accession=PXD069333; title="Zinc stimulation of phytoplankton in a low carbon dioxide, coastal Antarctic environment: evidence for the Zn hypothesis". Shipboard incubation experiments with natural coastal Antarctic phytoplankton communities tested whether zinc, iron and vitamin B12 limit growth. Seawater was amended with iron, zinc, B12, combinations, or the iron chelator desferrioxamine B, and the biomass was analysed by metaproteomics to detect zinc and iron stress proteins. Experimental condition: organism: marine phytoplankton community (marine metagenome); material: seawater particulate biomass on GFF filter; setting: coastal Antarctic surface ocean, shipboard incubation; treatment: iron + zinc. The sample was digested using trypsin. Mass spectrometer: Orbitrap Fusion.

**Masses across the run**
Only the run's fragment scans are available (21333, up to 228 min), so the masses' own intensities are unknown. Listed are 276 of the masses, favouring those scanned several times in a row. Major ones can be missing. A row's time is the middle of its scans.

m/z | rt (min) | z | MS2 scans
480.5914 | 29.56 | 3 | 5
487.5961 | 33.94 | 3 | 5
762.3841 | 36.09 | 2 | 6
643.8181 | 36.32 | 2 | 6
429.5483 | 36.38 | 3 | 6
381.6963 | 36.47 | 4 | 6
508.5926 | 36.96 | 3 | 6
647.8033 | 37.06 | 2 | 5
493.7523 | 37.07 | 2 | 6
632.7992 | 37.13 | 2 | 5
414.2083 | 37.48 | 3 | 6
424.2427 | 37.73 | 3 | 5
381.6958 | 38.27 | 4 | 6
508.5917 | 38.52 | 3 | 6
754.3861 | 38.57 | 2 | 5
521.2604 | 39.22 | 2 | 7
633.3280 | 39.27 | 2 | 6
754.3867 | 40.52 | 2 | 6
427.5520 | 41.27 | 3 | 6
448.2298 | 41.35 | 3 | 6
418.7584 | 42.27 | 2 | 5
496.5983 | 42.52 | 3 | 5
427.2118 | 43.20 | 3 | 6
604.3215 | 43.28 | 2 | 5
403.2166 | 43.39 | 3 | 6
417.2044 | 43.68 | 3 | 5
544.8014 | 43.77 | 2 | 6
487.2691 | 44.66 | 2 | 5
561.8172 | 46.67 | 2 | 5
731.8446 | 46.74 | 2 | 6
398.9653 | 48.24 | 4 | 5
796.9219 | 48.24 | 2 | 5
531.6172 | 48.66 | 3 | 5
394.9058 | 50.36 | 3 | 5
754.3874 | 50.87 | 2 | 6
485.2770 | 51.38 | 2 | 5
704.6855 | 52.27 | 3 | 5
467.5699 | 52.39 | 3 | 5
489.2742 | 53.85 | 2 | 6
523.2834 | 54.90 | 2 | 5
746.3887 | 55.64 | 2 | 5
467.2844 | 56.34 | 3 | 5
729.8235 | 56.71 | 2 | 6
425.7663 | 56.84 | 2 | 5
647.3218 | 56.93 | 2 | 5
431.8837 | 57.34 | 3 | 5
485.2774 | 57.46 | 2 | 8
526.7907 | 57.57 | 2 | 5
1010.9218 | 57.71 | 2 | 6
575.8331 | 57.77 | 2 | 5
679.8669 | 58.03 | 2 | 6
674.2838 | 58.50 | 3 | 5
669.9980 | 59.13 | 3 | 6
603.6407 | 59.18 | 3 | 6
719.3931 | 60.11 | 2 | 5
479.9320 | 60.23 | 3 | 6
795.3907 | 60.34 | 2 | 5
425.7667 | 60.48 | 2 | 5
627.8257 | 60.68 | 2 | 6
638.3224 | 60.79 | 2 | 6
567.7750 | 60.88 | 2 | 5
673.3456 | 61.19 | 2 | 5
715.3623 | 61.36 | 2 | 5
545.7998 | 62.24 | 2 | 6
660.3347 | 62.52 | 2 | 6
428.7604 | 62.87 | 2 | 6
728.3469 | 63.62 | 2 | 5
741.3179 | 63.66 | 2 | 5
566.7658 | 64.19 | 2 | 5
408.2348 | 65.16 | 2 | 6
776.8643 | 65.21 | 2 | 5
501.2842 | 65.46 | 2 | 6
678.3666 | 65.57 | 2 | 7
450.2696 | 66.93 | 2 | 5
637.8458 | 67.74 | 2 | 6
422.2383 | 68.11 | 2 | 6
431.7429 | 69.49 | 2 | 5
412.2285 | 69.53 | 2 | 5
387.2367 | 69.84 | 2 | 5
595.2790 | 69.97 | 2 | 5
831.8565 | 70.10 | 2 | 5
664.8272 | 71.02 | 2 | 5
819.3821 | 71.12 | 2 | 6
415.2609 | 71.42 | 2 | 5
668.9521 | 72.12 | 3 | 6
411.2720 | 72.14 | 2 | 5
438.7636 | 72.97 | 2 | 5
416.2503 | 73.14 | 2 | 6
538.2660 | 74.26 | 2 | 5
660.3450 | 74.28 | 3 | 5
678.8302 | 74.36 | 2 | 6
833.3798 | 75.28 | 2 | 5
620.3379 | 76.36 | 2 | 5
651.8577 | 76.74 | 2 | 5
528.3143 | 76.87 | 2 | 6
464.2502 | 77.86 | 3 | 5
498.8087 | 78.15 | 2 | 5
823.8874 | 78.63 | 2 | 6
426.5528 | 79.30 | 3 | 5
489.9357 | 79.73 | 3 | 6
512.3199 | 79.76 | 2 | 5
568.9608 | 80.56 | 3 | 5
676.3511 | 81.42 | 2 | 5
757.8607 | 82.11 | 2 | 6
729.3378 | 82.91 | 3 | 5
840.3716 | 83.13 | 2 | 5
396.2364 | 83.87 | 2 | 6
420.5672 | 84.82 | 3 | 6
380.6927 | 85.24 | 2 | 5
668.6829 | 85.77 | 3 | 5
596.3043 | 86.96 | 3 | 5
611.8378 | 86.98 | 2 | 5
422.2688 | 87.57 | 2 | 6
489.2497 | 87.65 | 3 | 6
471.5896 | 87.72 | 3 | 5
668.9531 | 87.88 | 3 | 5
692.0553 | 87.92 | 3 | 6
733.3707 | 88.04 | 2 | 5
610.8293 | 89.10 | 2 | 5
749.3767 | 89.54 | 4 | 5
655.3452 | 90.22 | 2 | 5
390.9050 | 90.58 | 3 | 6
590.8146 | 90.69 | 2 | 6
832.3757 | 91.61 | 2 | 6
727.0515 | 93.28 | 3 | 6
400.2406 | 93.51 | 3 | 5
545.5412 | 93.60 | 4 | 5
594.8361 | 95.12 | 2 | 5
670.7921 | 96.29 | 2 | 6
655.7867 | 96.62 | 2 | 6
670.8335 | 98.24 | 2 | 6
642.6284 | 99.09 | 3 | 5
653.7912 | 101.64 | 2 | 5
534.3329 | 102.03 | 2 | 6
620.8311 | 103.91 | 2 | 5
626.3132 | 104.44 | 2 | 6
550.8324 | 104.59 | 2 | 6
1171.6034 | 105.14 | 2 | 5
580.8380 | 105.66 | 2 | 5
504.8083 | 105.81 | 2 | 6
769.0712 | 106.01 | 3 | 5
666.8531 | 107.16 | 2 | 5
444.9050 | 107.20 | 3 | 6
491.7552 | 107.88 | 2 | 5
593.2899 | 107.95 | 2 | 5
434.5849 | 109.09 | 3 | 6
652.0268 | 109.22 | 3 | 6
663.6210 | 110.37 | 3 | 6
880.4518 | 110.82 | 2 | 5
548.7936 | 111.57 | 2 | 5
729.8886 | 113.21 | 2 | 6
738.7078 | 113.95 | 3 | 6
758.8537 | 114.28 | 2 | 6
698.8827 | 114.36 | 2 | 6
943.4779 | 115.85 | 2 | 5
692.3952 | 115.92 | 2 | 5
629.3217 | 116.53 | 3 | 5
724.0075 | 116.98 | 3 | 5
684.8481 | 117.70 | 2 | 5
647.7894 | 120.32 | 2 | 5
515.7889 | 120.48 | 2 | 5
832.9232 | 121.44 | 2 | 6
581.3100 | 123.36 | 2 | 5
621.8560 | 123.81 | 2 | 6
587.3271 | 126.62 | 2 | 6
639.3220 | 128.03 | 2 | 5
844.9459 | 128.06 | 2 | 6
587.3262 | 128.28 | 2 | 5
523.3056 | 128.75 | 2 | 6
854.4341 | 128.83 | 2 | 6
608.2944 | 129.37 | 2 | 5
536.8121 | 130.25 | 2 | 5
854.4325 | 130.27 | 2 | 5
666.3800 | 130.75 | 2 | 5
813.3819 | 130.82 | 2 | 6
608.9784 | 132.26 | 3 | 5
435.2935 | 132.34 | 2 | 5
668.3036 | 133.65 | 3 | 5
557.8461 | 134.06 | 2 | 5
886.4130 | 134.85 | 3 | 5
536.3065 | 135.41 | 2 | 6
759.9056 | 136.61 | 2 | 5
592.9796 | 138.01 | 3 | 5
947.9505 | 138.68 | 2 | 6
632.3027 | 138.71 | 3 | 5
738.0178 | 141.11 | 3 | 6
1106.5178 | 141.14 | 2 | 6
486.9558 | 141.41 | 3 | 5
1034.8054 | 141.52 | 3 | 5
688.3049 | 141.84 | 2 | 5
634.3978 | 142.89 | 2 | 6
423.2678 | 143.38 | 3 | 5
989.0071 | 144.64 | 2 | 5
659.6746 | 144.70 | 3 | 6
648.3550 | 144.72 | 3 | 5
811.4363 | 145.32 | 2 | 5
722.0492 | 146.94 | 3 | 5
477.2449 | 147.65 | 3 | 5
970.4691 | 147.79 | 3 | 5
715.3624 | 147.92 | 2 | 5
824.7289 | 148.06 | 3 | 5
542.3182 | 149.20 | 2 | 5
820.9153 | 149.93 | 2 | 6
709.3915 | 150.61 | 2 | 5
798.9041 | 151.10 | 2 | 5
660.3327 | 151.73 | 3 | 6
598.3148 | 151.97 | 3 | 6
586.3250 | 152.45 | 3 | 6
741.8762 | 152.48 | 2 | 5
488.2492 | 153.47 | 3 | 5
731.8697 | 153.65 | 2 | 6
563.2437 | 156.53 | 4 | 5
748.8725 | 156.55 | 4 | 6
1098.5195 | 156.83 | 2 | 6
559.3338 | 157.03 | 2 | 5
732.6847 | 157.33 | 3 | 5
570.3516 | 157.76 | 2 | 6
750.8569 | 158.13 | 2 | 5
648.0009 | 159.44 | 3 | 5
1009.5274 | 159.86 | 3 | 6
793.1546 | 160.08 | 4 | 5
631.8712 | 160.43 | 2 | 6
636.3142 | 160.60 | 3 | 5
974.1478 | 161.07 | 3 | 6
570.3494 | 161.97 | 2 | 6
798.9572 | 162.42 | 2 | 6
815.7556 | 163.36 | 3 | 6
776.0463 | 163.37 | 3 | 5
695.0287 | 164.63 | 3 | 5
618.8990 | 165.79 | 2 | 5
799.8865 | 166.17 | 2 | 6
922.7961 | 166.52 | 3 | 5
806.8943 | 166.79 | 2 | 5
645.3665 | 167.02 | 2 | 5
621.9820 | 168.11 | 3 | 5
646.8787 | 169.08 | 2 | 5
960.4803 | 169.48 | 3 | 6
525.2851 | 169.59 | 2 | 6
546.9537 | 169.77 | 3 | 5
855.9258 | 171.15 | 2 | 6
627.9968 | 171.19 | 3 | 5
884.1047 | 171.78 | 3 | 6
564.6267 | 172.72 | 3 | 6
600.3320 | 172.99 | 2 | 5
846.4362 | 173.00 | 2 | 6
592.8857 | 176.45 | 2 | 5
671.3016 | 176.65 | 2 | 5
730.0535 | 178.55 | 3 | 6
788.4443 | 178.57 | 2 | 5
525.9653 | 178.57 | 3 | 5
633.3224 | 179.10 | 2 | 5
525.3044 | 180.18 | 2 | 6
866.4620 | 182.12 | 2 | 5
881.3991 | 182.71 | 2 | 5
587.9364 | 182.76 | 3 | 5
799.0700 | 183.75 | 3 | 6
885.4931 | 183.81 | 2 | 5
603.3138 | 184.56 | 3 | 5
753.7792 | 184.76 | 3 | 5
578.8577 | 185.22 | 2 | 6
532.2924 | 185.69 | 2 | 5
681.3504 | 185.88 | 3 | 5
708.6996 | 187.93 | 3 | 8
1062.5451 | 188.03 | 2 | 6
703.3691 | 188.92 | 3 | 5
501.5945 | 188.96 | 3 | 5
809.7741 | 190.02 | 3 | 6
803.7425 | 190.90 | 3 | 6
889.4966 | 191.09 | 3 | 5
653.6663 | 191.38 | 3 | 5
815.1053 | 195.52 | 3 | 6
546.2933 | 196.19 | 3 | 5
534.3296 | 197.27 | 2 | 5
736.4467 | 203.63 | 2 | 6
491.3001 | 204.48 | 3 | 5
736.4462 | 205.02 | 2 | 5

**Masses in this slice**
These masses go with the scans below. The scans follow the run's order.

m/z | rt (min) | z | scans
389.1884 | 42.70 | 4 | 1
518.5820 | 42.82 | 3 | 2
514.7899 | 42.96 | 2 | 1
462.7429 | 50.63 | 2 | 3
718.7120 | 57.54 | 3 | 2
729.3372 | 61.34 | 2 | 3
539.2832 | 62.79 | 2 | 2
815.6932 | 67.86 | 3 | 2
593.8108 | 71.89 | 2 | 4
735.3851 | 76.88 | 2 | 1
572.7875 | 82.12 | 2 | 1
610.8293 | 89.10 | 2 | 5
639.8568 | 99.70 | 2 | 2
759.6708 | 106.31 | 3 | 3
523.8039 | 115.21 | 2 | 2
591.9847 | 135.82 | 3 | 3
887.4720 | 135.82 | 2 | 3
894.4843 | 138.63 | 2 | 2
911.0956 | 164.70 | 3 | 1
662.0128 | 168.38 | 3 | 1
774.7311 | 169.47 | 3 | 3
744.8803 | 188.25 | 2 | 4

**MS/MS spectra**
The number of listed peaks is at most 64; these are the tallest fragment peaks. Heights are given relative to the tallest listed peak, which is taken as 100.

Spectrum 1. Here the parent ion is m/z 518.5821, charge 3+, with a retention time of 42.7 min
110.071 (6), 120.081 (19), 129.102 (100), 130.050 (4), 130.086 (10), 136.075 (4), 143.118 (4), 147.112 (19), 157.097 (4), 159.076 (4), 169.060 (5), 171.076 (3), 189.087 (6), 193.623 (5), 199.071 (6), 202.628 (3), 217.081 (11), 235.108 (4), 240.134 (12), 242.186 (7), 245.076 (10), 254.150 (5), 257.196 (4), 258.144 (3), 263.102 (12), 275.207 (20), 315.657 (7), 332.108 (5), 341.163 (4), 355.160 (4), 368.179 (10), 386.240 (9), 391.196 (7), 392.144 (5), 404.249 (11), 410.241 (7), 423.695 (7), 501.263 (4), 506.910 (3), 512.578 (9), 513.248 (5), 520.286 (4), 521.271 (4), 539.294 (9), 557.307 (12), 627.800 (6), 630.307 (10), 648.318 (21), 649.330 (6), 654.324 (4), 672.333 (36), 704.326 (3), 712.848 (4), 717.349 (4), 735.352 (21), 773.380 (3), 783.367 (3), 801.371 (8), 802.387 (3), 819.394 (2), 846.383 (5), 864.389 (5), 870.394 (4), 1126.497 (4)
Rank 1: EGLKFDESEDEKK 99%
Peak annotations: [(120.08, "F immonium"), (129.10, "y1-H2O"), (130.09, "y1-NH3"), (147.11, "y1"), (159.08, "a2"), (169.06, "b2-H2O"), (189.09, "int. ES-CO"), (193.62, "y3-H2O(2+)"), (199.07, "int. ES-H2O"), (202.63, "y3(2+)"), (217.08, "int. ES"), (235.11, "int. FD-CO"), (240.13, "int. EK-H2O"), (242.19, "int. LK"), (245.08, "int. DE"), (257.20, "y2-H2O"), (258.14, "int. EK"), (263.10, "int. FD"), (275.21, "y2"), (315.66, "y5-H2O(2+)"), (332.11, "int. DES"), (368.18, "y6(2+)"), (386.24, "y3-H2O"), (391.20, "int. KFD"), (392.14, "int. FDE"), (404.25, "y3"), (410.24, "b4-H2O"), (423.70, "y7-H2O(2+)"), (501.26, "y4-H2O"), (512.58, "precursor-H2O(3+)"), (557.31, "b5-H2O"), (627.80, "y10(2+)"), (630.31, "y5-H2O"), (648.32, "y5"), (672.33, "b6-H2O"), (712.85, "y12(2+)"), (735.35, "y6"), (801.37, "b7-H2O"), (819.39, "b7"), (846.38, "y7-H2O"), (864.39, "y7"), (1126.50, "y9")]

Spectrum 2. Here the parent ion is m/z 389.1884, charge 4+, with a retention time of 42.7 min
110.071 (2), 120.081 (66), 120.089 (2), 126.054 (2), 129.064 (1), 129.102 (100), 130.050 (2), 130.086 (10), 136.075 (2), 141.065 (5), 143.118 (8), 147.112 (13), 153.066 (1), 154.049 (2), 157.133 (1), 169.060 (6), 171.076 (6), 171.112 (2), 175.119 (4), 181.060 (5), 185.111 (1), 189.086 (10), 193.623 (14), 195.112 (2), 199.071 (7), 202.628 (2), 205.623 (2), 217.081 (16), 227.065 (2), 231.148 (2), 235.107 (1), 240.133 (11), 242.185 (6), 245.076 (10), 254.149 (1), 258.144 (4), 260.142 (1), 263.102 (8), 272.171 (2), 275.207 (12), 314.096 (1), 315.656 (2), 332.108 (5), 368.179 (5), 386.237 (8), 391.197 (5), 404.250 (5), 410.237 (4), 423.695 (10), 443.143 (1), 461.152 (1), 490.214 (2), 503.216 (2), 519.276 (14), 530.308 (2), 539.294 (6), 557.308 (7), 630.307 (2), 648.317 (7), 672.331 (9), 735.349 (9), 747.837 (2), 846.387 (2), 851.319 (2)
Same neutral mass as scan 1, in a different charge state and at about the same time. Shared peaks include that scan's y1, y2, y3, y3(2+), y5, y6 and y6(2+).
Rank 1: EGLKFDESEDEKK 99%
Peak annotations: [(120.08, "F immonium"), (129.10, "y1-H2O"), (130.09, "y1-NH3"), (143.12, "int. GL-CO"), (147.11, "y1"), (169.06, "b2-H2O"), (171.11, "int. GL"), (189.09, "int. ES-CO"), (193.62, "y3-H2O(2+)"), (199.07, "int. ES-H2O"), (202.63, "y3(2+)"), (205.62, "b4-H2O(2+)"), (217.08, "int. ES"), (227.07, "int. DE-H2O"), (235.11, "int. FD-CO"), (240.13, "int. EK-H2O"), (242.19, "int. LK"), (245.08, "int. DE"), (258.14, "int. EK"), (260.14, "y4(2+)"), (263.10, "int. FD"), (275.21, "y2"), (314.10, "int. DES-H2O"), (315.66, "y5-H2O(2+)"), (332.11, "int. DES"), (368.18, "y6(2+)"), (386.24, "y3-H2O"), (391.20, "int. KFD"), (404.25, "y3"), (410.24, "b4-H2O"), (423.70, "y7-H2O(2+)"), (461.15, "int. DESE"), (490.21, "y8(2+)"), (519.28, "y4"), (557.31, "b5-H2O"), (630.31, "y5-H2O"), (648.32, "y5"), (672.33, "b6-H2O"), (735.35, "y6"), (846.39, "y7-H2O")]

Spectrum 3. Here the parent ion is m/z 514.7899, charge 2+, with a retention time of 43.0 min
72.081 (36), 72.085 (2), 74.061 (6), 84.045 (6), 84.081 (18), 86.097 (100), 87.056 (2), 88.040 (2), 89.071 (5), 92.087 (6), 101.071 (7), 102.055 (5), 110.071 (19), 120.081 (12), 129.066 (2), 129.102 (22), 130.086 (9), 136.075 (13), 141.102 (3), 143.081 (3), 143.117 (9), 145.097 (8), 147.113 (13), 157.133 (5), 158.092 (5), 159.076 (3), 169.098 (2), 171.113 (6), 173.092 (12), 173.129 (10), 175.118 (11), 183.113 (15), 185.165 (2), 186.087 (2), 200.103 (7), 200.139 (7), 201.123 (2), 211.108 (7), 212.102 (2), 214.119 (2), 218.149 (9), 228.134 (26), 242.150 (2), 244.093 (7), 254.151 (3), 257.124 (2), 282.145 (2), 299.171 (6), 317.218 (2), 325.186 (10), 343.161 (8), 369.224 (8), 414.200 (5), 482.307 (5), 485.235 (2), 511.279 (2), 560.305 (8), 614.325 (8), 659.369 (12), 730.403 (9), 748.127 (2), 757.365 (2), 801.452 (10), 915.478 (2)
Rank 1: LNAAVNEVAK 99%
Peak annotations: [(72.08, "V immonium"), (84.05, "E-H2O immonium"), (84.08, "K-NH3 immonium"), (86.10, "L/I immonium"), (87.06, "N immonium"), (102.06, "E immonium"), (129.10, "y1-H2O"), (130.09, "y1-NH3"), (143.08, "int. AA"), (143.12, "int. AV-CO"), (147.11, "y1"), (158.09, "int. NA-CO"), (171.11, "int. AV"), (186.09, "int. NA"), (200.14, "a2"), (201.12, "y2-NH3"), (211.11, "b2-NH3"), (214.12, "int. VN"), (218.15, "y2"), (228.13, "b2"), (242.15, "int. AAV"), (244.09, "int. NE"), (257.12, "int. NAA"), (282.15, "b3-NH3"), (299.17, "b3"), (317.22, "y3"), (343.16, "int. VNE"), (414.20, "int. AVNE"), (560.31, "y5"), (659.37, "y6"), (730.40, "y7"), (801.45, "y8"), (915.48, "y9")]

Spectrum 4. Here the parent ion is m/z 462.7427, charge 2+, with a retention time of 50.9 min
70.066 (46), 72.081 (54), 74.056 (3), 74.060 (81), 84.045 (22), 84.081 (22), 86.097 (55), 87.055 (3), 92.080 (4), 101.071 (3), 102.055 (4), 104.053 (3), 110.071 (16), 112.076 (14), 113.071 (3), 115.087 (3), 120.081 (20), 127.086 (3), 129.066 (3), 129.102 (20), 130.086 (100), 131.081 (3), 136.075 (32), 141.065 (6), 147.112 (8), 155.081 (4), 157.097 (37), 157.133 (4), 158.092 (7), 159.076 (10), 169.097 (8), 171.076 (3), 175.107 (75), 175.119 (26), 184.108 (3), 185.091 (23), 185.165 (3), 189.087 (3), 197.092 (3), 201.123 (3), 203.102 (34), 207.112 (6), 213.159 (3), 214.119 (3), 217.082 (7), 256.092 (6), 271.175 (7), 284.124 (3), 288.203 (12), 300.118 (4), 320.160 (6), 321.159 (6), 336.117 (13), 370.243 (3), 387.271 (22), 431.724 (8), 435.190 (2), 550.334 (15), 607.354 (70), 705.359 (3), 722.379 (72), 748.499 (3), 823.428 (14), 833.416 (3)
Rank 1: TTDGYVLR 90%
Peak annotations: [(72.08, "V immonium"), (74.06, "a1"), (86.10, "L/I immonium"), (136.08, "Y immonium"), (158.09, "y1-NH3"), (175.11, "a2"), (175.12, "y1"), (185.09, "b2-H2O"), (185.17, "int. VL-CO"), (189.09, "int. TD-CO"), (203.10, "b2"), (213.16, "int. VL"), (217.08, "int. TD"), (271.18, "y2-NH3"), (288.20, "y2"), (300.12, "b3-H2O"), (320.16, "int. GYV"), (336.12, "int. DGY"), (370.24, "y3-NH3"), (387.27, "y3"), (435.19, "int. DGYV"), (550.33, "y4"), (607.35, "y5"), (705.36, "y6-NH3"), (722.38, "y6"), (823.43, "y7")]

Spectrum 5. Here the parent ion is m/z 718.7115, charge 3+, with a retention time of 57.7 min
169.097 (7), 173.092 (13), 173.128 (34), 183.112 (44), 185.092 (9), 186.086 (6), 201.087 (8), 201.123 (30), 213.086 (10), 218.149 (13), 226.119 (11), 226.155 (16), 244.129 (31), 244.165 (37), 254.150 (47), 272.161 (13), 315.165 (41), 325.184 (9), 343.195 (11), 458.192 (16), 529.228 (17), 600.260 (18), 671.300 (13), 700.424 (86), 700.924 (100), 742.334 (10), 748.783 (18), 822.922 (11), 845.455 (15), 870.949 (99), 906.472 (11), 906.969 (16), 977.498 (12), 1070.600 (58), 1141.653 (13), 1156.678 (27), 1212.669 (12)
Rank 1: VTAAAPSSGEAAAPKPC(+57.02)VVTAAK 90%
Peak annotations: [(169.10, "int. AP"), (173.09, "int. TA"), (173.13, "a2"), (183.11, "b2-H2O"), (185.09, "int. PS"), (201.09, "int. EA"), (201.12, "b2"), (218.15, "y2"), (226.12, "int. TAA-H2O"), (226.16, "int. PK"), (244.13, "int. TAA"), (244.17, "a3"), (254.15, "b3-H2O"), (272.16, "b3"), (315.17, "int. TAAA"), (325.18, "b4-H2O"), (343.20, "b4"), (529.23, "int. PSSGEA"), (845.46, "y8"), (870.95, "y18(2+)"), (906.47, "y19(2+)"), (906.97, "y19(2+) isotope"), (977.50, "y21(2+)"), (1070.60, "y10"), (1141.65, "y11"), (1212.67, "y12")]

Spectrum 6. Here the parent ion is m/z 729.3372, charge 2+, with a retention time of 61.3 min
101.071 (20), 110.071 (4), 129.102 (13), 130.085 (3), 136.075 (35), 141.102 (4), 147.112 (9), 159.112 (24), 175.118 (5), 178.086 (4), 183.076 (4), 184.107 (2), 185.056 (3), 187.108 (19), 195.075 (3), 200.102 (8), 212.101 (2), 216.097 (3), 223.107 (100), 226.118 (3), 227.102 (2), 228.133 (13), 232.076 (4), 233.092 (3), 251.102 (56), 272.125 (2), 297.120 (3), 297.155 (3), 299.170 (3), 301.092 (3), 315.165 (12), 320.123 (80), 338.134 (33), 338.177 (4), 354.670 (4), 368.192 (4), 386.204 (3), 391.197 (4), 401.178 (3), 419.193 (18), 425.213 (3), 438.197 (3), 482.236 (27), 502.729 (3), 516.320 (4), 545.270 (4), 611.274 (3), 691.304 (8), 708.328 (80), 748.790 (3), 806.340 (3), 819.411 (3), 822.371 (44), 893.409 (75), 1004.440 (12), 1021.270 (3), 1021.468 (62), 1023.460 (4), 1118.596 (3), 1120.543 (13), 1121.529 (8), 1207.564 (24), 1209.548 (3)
Rank 1: SYSVQANPEGSRY 99%
Peak annotations: [(101.07, "Q immonium"), (136.08, "Y immonium"), (159.11, "int. SV-CO"), (184.11, "int. NP-CO"), (187.11, "int. SV"), (200.10, "int. QA"), (212.10, "int. NP"), (223.11, "a2"), (227.10, "int. PE"), (228.13, "int. VQ"), (233.09, "b2-H2O"), (251.10, "b2"), (297.16, "int. SVQ-H2O"), (299.17, "int. VQA"), (315.17, "int. SVQ"), (320.12, "b3-H2O"), (338.13, "b3"), (338.18, "y2"), (354.67, "y6(2+)"), (386.20, "int. SVQA"), (419.19, "b4-H2O"), (425.21, "y3"), (438.20, "y8-H2O(2+)"), (482.24, "y4"), (502.73, "y9-NH3(2+)"), (611.27, "y5"), (691.30, "y6-NH3"), (708.33, "y6"), (822.37, "y7"), (893.41, "y8"), (1004.44, "y9-NH3"), (1021.47, "y9"), (1120.54, "y10"), (1207.56, "y11")]

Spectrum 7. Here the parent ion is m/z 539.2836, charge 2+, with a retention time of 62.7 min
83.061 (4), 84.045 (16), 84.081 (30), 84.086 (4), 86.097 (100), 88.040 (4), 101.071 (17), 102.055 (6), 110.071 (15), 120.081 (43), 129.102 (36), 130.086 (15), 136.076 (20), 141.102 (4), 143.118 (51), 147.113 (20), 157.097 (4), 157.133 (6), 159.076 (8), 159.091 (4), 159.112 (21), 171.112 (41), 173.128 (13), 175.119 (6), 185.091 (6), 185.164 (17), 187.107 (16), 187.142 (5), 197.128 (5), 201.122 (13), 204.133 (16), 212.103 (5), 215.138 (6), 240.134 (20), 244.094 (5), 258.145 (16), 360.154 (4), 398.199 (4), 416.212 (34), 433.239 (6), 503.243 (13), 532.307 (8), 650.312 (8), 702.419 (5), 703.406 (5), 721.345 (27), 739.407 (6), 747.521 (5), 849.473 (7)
Rank 1: VASVAFSPDGK 99%
Peak annotations: [(84.08, "K-NH3 immonium"), (88.04, "D immonium"), (120.08, "F immonium"), (129.10, "y1-H2O"), (130.09, "y1-NH3"), (143.12, "a2"), (147.11, "y1"), (157.10, "int. SP-CO"), (159.08, "int. AS"), (171.11, "b2"), (185.09, "int. SP"), (187.11, "y2-NH3"), (204.13, "y2"), (240.13, "b3-H2O"), (258.15, "b3"), (398.20, "y4-H2O"), (416.21, "y4"), (503.24, "y5"), (650.31, "y6"), (721.35, "y7")]

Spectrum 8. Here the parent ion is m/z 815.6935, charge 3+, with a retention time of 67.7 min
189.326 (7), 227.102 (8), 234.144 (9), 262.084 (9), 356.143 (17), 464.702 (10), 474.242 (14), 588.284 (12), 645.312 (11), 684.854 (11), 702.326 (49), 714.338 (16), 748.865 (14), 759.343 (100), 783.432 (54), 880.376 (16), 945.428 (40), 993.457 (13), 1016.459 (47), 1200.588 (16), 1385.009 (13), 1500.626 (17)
Rank 1: ERAEEVTGGSPEEEWGGGGGGGGGAR 90%
Peak annotations: [(227.10, "int. PE"), (356.14, "int. PEE"), (464.70, "y12-NH3(2+)"), (474.24, "y6"), (588.28, "y8"), (645.31, "y9"), (702.33, "y10"), (714.34, "b6"), (759.34, "y11"), (945.43, "y12"), (1016.46, "b10"), (1500.63, "b14")]

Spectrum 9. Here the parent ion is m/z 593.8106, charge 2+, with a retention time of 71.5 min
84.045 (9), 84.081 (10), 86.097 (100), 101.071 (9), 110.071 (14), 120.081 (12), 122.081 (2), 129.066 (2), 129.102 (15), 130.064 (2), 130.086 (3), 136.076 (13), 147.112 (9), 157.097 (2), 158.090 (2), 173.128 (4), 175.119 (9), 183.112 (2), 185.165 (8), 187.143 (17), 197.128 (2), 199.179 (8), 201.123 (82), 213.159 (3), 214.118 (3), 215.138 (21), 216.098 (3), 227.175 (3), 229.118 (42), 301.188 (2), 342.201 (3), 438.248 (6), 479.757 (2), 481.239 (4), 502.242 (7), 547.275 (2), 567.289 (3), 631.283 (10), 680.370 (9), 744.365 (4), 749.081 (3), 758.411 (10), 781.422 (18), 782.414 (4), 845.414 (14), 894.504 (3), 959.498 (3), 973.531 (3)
Rank 1: no reliable match

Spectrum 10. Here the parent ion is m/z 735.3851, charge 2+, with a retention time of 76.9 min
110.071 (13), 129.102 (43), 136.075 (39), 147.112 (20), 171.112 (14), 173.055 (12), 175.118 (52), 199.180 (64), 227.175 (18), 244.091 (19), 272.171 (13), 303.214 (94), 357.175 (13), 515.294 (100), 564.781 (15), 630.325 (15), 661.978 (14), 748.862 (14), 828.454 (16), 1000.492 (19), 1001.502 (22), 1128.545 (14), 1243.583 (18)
Rank 1: LLDGAGDVVDPDKR 99%
Peak annotations: [(173.06, "int. DG"), (175.12, "y1"), (199.18, "a2"), (227.18, "b2"), (244.09, "int. DGA"), (303.21, "y2"), (357.18, "int. LDGA"), (515.29, "y4"), (564.78, "y11(2+)"), (630.33, "y5"), (828.45, "y7"), (1000.49, "y9"), (1001.50, "y9 isotope"), (1128.55, "y11"), (1243.58, "y12")]

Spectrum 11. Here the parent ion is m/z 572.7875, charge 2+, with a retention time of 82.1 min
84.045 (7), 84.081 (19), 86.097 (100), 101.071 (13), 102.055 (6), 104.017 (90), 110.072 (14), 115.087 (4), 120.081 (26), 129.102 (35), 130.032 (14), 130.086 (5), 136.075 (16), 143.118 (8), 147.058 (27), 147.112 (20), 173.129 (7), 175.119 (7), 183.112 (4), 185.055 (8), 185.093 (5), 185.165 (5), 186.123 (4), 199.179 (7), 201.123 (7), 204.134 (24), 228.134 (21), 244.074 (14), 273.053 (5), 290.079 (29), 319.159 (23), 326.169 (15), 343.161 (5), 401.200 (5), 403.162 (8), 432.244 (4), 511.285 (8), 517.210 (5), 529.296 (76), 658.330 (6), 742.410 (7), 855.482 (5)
Rank 1: no peptide assigned

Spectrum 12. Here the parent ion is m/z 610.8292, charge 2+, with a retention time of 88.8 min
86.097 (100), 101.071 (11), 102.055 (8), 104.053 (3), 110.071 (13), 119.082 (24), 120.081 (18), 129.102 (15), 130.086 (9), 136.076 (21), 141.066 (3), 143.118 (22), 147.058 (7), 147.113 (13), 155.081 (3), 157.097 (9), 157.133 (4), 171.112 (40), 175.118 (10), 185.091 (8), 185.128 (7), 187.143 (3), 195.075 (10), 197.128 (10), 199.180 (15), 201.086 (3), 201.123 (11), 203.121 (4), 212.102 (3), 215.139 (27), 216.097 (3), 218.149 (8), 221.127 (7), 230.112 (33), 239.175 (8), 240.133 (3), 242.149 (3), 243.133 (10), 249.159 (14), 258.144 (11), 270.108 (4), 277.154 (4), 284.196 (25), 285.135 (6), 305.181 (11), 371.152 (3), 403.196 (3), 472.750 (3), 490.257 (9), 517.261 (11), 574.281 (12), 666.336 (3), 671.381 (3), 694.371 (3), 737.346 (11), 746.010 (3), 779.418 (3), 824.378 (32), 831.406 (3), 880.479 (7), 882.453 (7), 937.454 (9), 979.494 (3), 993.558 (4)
Rank 1: no peptide assigned

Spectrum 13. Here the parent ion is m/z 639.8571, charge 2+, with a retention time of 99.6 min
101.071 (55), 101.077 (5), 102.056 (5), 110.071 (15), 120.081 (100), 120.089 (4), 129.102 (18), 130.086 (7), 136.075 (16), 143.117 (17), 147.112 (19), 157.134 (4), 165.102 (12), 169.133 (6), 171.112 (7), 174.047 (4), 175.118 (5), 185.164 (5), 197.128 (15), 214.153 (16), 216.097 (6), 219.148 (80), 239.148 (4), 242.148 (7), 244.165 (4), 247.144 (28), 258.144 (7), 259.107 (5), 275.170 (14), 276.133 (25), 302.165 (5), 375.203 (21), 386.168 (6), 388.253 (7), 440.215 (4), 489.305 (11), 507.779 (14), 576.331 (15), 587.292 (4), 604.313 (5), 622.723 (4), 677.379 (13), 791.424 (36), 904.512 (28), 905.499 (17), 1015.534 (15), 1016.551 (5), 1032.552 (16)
Rank 1: VFQINTSTLQK 99%
Peak annotations: [(101.07, "Q immonium"), (120.08, "F immonium"), (129.10, "y1-H2O"), (130.09, "y1-NH3"), (147.11, "y1"), (214.15, "int. QI-CO"), (216.10, "int. NT"), (219.15, "a2"), (242.15, "int. QI"), (247.14, "b2"), (258.14, "y2-NH3"), (275.17, "y2"), (276.13, "int. FQ"), (375.20, "b3"), (388.25, "y3"), (489.31, "y4"), (507.78, "y9-H2O(2+)"), (576.33, "y5"), (677.38, "y6"), (791.42, "y7"), (904.51, "y8"), (1015.53, "y9-NH3"), (1032.55, "y9")]

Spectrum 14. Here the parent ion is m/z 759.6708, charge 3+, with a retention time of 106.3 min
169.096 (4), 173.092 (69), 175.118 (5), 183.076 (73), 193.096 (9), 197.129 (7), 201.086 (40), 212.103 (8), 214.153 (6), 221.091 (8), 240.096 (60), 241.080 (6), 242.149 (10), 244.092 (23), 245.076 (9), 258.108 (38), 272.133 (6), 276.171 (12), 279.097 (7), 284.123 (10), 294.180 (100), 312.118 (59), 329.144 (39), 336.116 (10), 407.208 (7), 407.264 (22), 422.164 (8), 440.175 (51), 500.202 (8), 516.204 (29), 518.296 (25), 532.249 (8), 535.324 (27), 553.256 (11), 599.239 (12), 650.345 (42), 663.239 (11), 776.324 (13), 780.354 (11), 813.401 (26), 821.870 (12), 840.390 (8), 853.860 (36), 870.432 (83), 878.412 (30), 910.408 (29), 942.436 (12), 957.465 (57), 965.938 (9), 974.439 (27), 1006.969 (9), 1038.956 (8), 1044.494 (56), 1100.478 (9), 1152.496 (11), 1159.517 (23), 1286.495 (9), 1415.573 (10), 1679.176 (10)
Rank 1: EAEQLM(+15.99)RDEDSSGYDQIFK 99%
Peak annotations: [(173.09, "a2"), (183.08, "b2-H2O"), (193.10, "int. GY-CO"), (201.09, "b2"), (214.15, "int. QL-CO"), (221.09, "int. GY"), (240.10, "int. EQ-H2O"), (242.15, "int. QL"), (244.09, "int. DQ"), (245.08, "int. DE"), (258.11, "int. EQ"), (272.13, "int. RD"), (276.17, "y2-H2O"), (279.10, "int. YD"), (294.18, "y2"), (312.12, "b3-H2O"), (329.14, "int. AEQ"), (336.12, "int. GYD"), (407.21, "y6(2+)"), (407.26, "y3"), (440.18, "b4-H2O"), (516.20, "int. RDED"), (518.30, "y4-NH3"), (532.25, "int. LM(+15.99)RD"), (535.32, "y4"), (553.26, "b5-H2O"), (650.35, "y5"), (780.35, "y13(2+)"), (813.40, "y6"), (821.87, "y14-CH4SO(2+)"), (853.86, "y14(2+)"), (870.43, "y7"), (878.41, "y15-CH4SO(2+)"), (910.41, "y15(2+)"), (942.44, "y16-CH4SO(2+)"), (957.47, "y8"), (974.44, "y16(2+)"), (1038.96, "y17(2+)"), (1044.49, "y9"), (1159.52, "y10")]

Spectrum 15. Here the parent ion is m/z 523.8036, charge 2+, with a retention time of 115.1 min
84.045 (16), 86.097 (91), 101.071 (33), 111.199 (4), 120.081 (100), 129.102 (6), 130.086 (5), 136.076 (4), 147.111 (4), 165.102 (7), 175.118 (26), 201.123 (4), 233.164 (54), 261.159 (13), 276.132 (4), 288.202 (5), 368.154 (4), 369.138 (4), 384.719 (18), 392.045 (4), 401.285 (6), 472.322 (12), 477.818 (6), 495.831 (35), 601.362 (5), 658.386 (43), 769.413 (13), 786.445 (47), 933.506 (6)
Rank 1: IFQGEALLR 99%
Peak annotations: [(84.05, "E-H2O immonium"), (86.10, "L/I immonium"), (101.07, "Q immonium"), (120.08, "F immonium"), (175.12, "y1"), (233.16, "a2"), (261.16, "b2"), (276.13, "int. FQ"), (288.20, "y2"), (384.72, "y7-H2O(2+)"), (401.29, "y3"), (472.32, "y4"), (601.36, "y5"), (658.39, "y6"), (769.41, "y7-NH3"), (786.45, "y7"), (933.51, "y8")]

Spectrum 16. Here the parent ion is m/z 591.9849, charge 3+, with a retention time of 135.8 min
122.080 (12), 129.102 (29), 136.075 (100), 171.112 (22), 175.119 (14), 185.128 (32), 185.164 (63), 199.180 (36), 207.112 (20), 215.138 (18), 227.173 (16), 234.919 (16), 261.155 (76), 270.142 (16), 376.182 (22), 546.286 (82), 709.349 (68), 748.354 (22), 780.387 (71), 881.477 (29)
Rank 1: IINEPTAAAIAYGLDNK 90%
Peak annotations: [(129.10, "y1-H2O"), (136.08, "Y immonium"), (171.11, "int. GL"), (185.13, "int. AI"), (199.18, "a2"), (227.17, "b2"), (261.16, "y2"), (270.14, "int. PTA"), (376.18, "y3"), (546.29, "y5"), (709.35, "y6"), (780.39, "y7"), (881.48, "b9")]

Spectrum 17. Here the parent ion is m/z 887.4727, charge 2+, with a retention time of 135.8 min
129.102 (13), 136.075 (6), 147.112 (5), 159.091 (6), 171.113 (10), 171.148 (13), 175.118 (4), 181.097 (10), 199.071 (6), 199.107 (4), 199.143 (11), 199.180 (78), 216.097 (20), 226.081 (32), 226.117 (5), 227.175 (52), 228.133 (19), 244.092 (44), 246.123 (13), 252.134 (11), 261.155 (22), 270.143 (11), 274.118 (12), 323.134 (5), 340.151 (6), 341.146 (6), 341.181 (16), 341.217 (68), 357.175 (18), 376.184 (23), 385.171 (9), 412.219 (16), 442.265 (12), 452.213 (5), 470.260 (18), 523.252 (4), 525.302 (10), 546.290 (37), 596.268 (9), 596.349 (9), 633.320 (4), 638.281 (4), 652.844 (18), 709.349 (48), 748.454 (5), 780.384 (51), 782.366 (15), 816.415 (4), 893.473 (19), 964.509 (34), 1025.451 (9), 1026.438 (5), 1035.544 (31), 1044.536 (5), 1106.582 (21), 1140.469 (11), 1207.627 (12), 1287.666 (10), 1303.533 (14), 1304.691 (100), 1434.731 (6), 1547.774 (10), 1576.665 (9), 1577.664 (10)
The same neutral mass as scan 16, at another charge and at about the same time. Shared peaks include that scan's b2, y2, y3, y5, y6 and y7.
Rank 1: IINEPTAAAIAYGLDNK 99%
Peak annotations: [(129.10, "y1-H2O"), (136.08, "Y immonium"), (147.11, "y1"), (171.11, "int. GL"), (181.10, "int. PT-H2O"), (199.11, "int. PT"), (199.18, "a2"), (216.10, "int. NE-CO"), (226.08, "int. NE-H2O"), (227.18, "b2"), (228.13, "int. IN"), (244.09, "int. NE"), (252.13, "int. PTA-H2O"), (261.16, "y2"), (270.14, "int. PTA"), (323.13, "int. NEP-H2O"), (341.15, "int. NEP"), (341.18, "int. PTAA"), (341.22, "b3"), (357.18, "int. INE"), (376.18, "y3"), (412.22, "int. PTAAA"), (442.27, "a4"), (470.26, "b4"), (525.30, "int. PTAAAI"), (546.29, "y5"), (652.84, "y13(2+)"), (709.35, "y6"), (780.38, "y7"), (893.47, "y8"), (964.51, "y9"), (1035.54, "y10"), (1106.58, "y11"), (1207.63, "y12"), (1287.67, "y13-NH3"), (1304.69, "y13"), (1547.77, "y15")]

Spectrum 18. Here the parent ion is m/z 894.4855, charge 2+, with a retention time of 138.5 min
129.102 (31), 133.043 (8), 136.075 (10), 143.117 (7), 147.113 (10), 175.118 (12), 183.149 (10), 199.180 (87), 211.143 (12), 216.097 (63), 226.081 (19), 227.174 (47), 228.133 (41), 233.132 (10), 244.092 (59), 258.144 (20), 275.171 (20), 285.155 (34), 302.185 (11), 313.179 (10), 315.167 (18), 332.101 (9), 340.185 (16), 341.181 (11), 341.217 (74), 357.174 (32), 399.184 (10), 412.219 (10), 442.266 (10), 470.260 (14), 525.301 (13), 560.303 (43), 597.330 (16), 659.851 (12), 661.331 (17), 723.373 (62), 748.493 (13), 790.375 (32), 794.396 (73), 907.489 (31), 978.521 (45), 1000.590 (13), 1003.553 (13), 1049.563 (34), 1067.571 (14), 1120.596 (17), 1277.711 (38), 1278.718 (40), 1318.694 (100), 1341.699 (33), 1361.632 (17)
Rank 1: unassigned

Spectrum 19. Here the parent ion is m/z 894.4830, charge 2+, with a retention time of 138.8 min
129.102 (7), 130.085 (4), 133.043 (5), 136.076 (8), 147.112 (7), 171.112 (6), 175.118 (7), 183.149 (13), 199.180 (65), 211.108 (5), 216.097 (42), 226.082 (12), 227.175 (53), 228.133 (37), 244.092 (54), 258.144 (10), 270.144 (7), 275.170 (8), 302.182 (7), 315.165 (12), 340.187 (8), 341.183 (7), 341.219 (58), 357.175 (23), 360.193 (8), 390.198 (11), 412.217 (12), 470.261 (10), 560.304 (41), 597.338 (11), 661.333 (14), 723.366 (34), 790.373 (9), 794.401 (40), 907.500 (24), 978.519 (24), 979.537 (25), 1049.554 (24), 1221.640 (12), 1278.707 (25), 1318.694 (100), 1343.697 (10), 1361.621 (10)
Rank 1: not identified

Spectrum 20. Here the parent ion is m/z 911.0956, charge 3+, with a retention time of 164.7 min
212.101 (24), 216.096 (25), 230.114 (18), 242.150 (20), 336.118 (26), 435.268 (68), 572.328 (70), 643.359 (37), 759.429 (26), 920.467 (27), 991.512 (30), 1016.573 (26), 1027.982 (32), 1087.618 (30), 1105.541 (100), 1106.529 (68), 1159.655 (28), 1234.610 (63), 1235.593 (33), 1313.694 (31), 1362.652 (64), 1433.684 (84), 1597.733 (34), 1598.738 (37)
Rank 1: DGYQTLLNTEYAQENANYAHFLR 90%
Peak annotations: [(212.10, "int. QT-H2O"), (216.10, "int. NT"), (230.11, "int. QT"), (336.12, "b3"), (435.27, "y3"), (572.33, "y4"), (643.36, "y5"), (920.47, "y7"), (991.51, "y8"), (1105.54, "y9"), (1234.61, "y10"), (1362.65, "y11"), (1433.68, "y12")]

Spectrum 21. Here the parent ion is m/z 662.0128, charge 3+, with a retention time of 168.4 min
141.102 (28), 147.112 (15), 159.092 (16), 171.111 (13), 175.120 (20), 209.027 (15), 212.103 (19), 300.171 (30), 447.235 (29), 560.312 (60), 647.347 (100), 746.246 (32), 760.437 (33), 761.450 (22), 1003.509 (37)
Rank 1: IWLDPNEINEISLANSR 90%
Peak annotations: [(159.09, "W immonium"), (175.12, "y1"), (212.10, "int. PN"), (300.17, "b2"), (447.24, "y4"), (560.31, "y5"), (647.35, "y6"), (760.44, "y7"), (1003.51, "y9")]

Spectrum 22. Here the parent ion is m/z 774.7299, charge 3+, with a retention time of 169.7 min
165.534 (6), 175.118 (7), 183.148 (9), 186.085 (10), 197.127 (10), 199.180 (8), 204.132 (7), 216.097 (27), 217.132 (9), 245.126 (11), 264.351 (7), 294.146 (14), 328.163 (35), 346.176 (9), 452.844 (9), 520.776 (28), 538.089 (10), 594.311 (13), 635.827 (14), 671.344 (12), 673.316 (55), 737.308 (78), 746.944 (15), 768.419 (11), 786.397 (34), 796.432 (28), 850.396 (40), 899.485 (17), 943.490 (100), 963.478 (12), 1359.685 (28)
Rank 1: TNVERPVFPFTAIIGQEEM(+15.99)K 90%
Peak annotations: [(186.09, "int. GQ"), (197.13, "int. PV"), (216.10, "b2"), (217.13, "int. FP-CO"), (245.13, "int. FP"), (294.15, "y2"), (328.16, "int. PFT-H2O"), (346.18, "int. PFT"), (520.78, "b9(2+)"), (594.31, "b10(2+)"), (635.83, "b11-H2O(2+)"), (671.34, "b12-H2O(2+)"), (673.32, "y6-CH4SO"), (737.31, "y6"), (786.40, "y7-CH4SO"), (796.43, "b7"), (850.40, "y7"), (943.49, "b8"), (963.48, "y8"), (1359.69, "b12")]

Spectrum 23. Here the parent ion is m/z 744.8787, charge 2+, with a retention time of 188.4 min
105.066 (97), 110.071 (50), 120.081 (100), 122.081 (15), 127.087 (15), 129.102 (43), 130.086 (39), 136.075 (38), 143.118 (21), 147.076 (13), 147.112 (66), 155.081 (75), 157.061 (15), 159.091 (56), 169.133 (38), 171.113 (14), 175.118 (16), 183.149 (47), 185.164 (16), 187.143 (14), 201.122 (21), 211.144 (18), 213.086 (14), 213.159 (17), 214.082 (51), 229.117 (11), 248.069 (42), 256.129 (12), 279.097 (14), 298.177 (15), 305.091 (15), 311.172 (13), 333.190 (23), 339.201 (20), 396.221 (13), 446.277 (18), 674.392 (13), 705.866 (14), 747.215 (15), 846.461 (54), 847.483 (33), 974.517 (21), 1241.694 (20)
Rank 1: SC(+57.02)GPLQTALDLWK 99%
Peak annotations: [(129.10, "y1-H2O"), (130.09, "y1-NH3"), (147.11, "y1"), (159.09, "W immonium"), (248.07, "b2"), (305.09, "b3"), (333.19, "y2"), (339.20, "int. PLQ"), (396.22, "int. GPLQ"), (446.28, "y3"), (674.39, "y5"), (846.46, "y7"), (974.52, "y8"), (1241.69, "y11")]

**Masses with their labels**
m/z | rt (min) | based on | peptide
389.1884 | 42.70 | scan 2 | EGLKFDESEDEKK
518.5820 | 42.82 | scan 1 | EGLKFDESEDEKK
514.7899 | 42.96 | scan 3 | LNAAVNEVAK
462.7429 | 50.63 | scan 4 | TTDGYVLR
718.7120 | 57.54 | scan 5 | VTAAAPSSGEAAAPKPC(+57.02)VVTAAK
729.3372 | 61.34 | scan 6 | SYSVQANPEGSRY
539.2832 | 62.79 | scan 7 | VASVAFSPDGK
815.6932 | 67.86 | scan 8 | ERAEEVTGGSPEEEWGGGGGGGGGAR
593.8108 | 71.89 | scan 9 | unknown
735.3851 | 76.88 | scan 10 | LLDGAGDVVDPDKR
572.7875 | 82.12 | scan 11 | unknown
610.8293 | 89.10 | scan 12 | unknown
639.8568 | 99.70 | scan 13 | VFQINTSTLQK
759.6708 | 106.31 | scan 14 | EAEQLM(+15.99)RDEDSSGYDQIFK
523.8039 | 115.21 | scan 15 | IFQGEALLR
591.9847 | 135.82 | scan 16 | IINEPTAAAIAYGLDNK
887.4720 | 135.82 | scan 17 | IINEPTAAAIAYGLDNK
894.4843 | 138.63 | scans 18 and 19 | unknown
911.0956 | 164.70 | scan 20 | DGYQTLLNTEYAQENANYAHFLR
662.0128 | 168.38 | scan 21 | IWLDPNEINEISLANSR
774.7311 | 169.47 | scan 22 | TNVERPVFPFTAIIGQEEM(+15.99)K
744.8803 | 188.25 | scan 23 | SC(+57.02)GPLQTALDLWK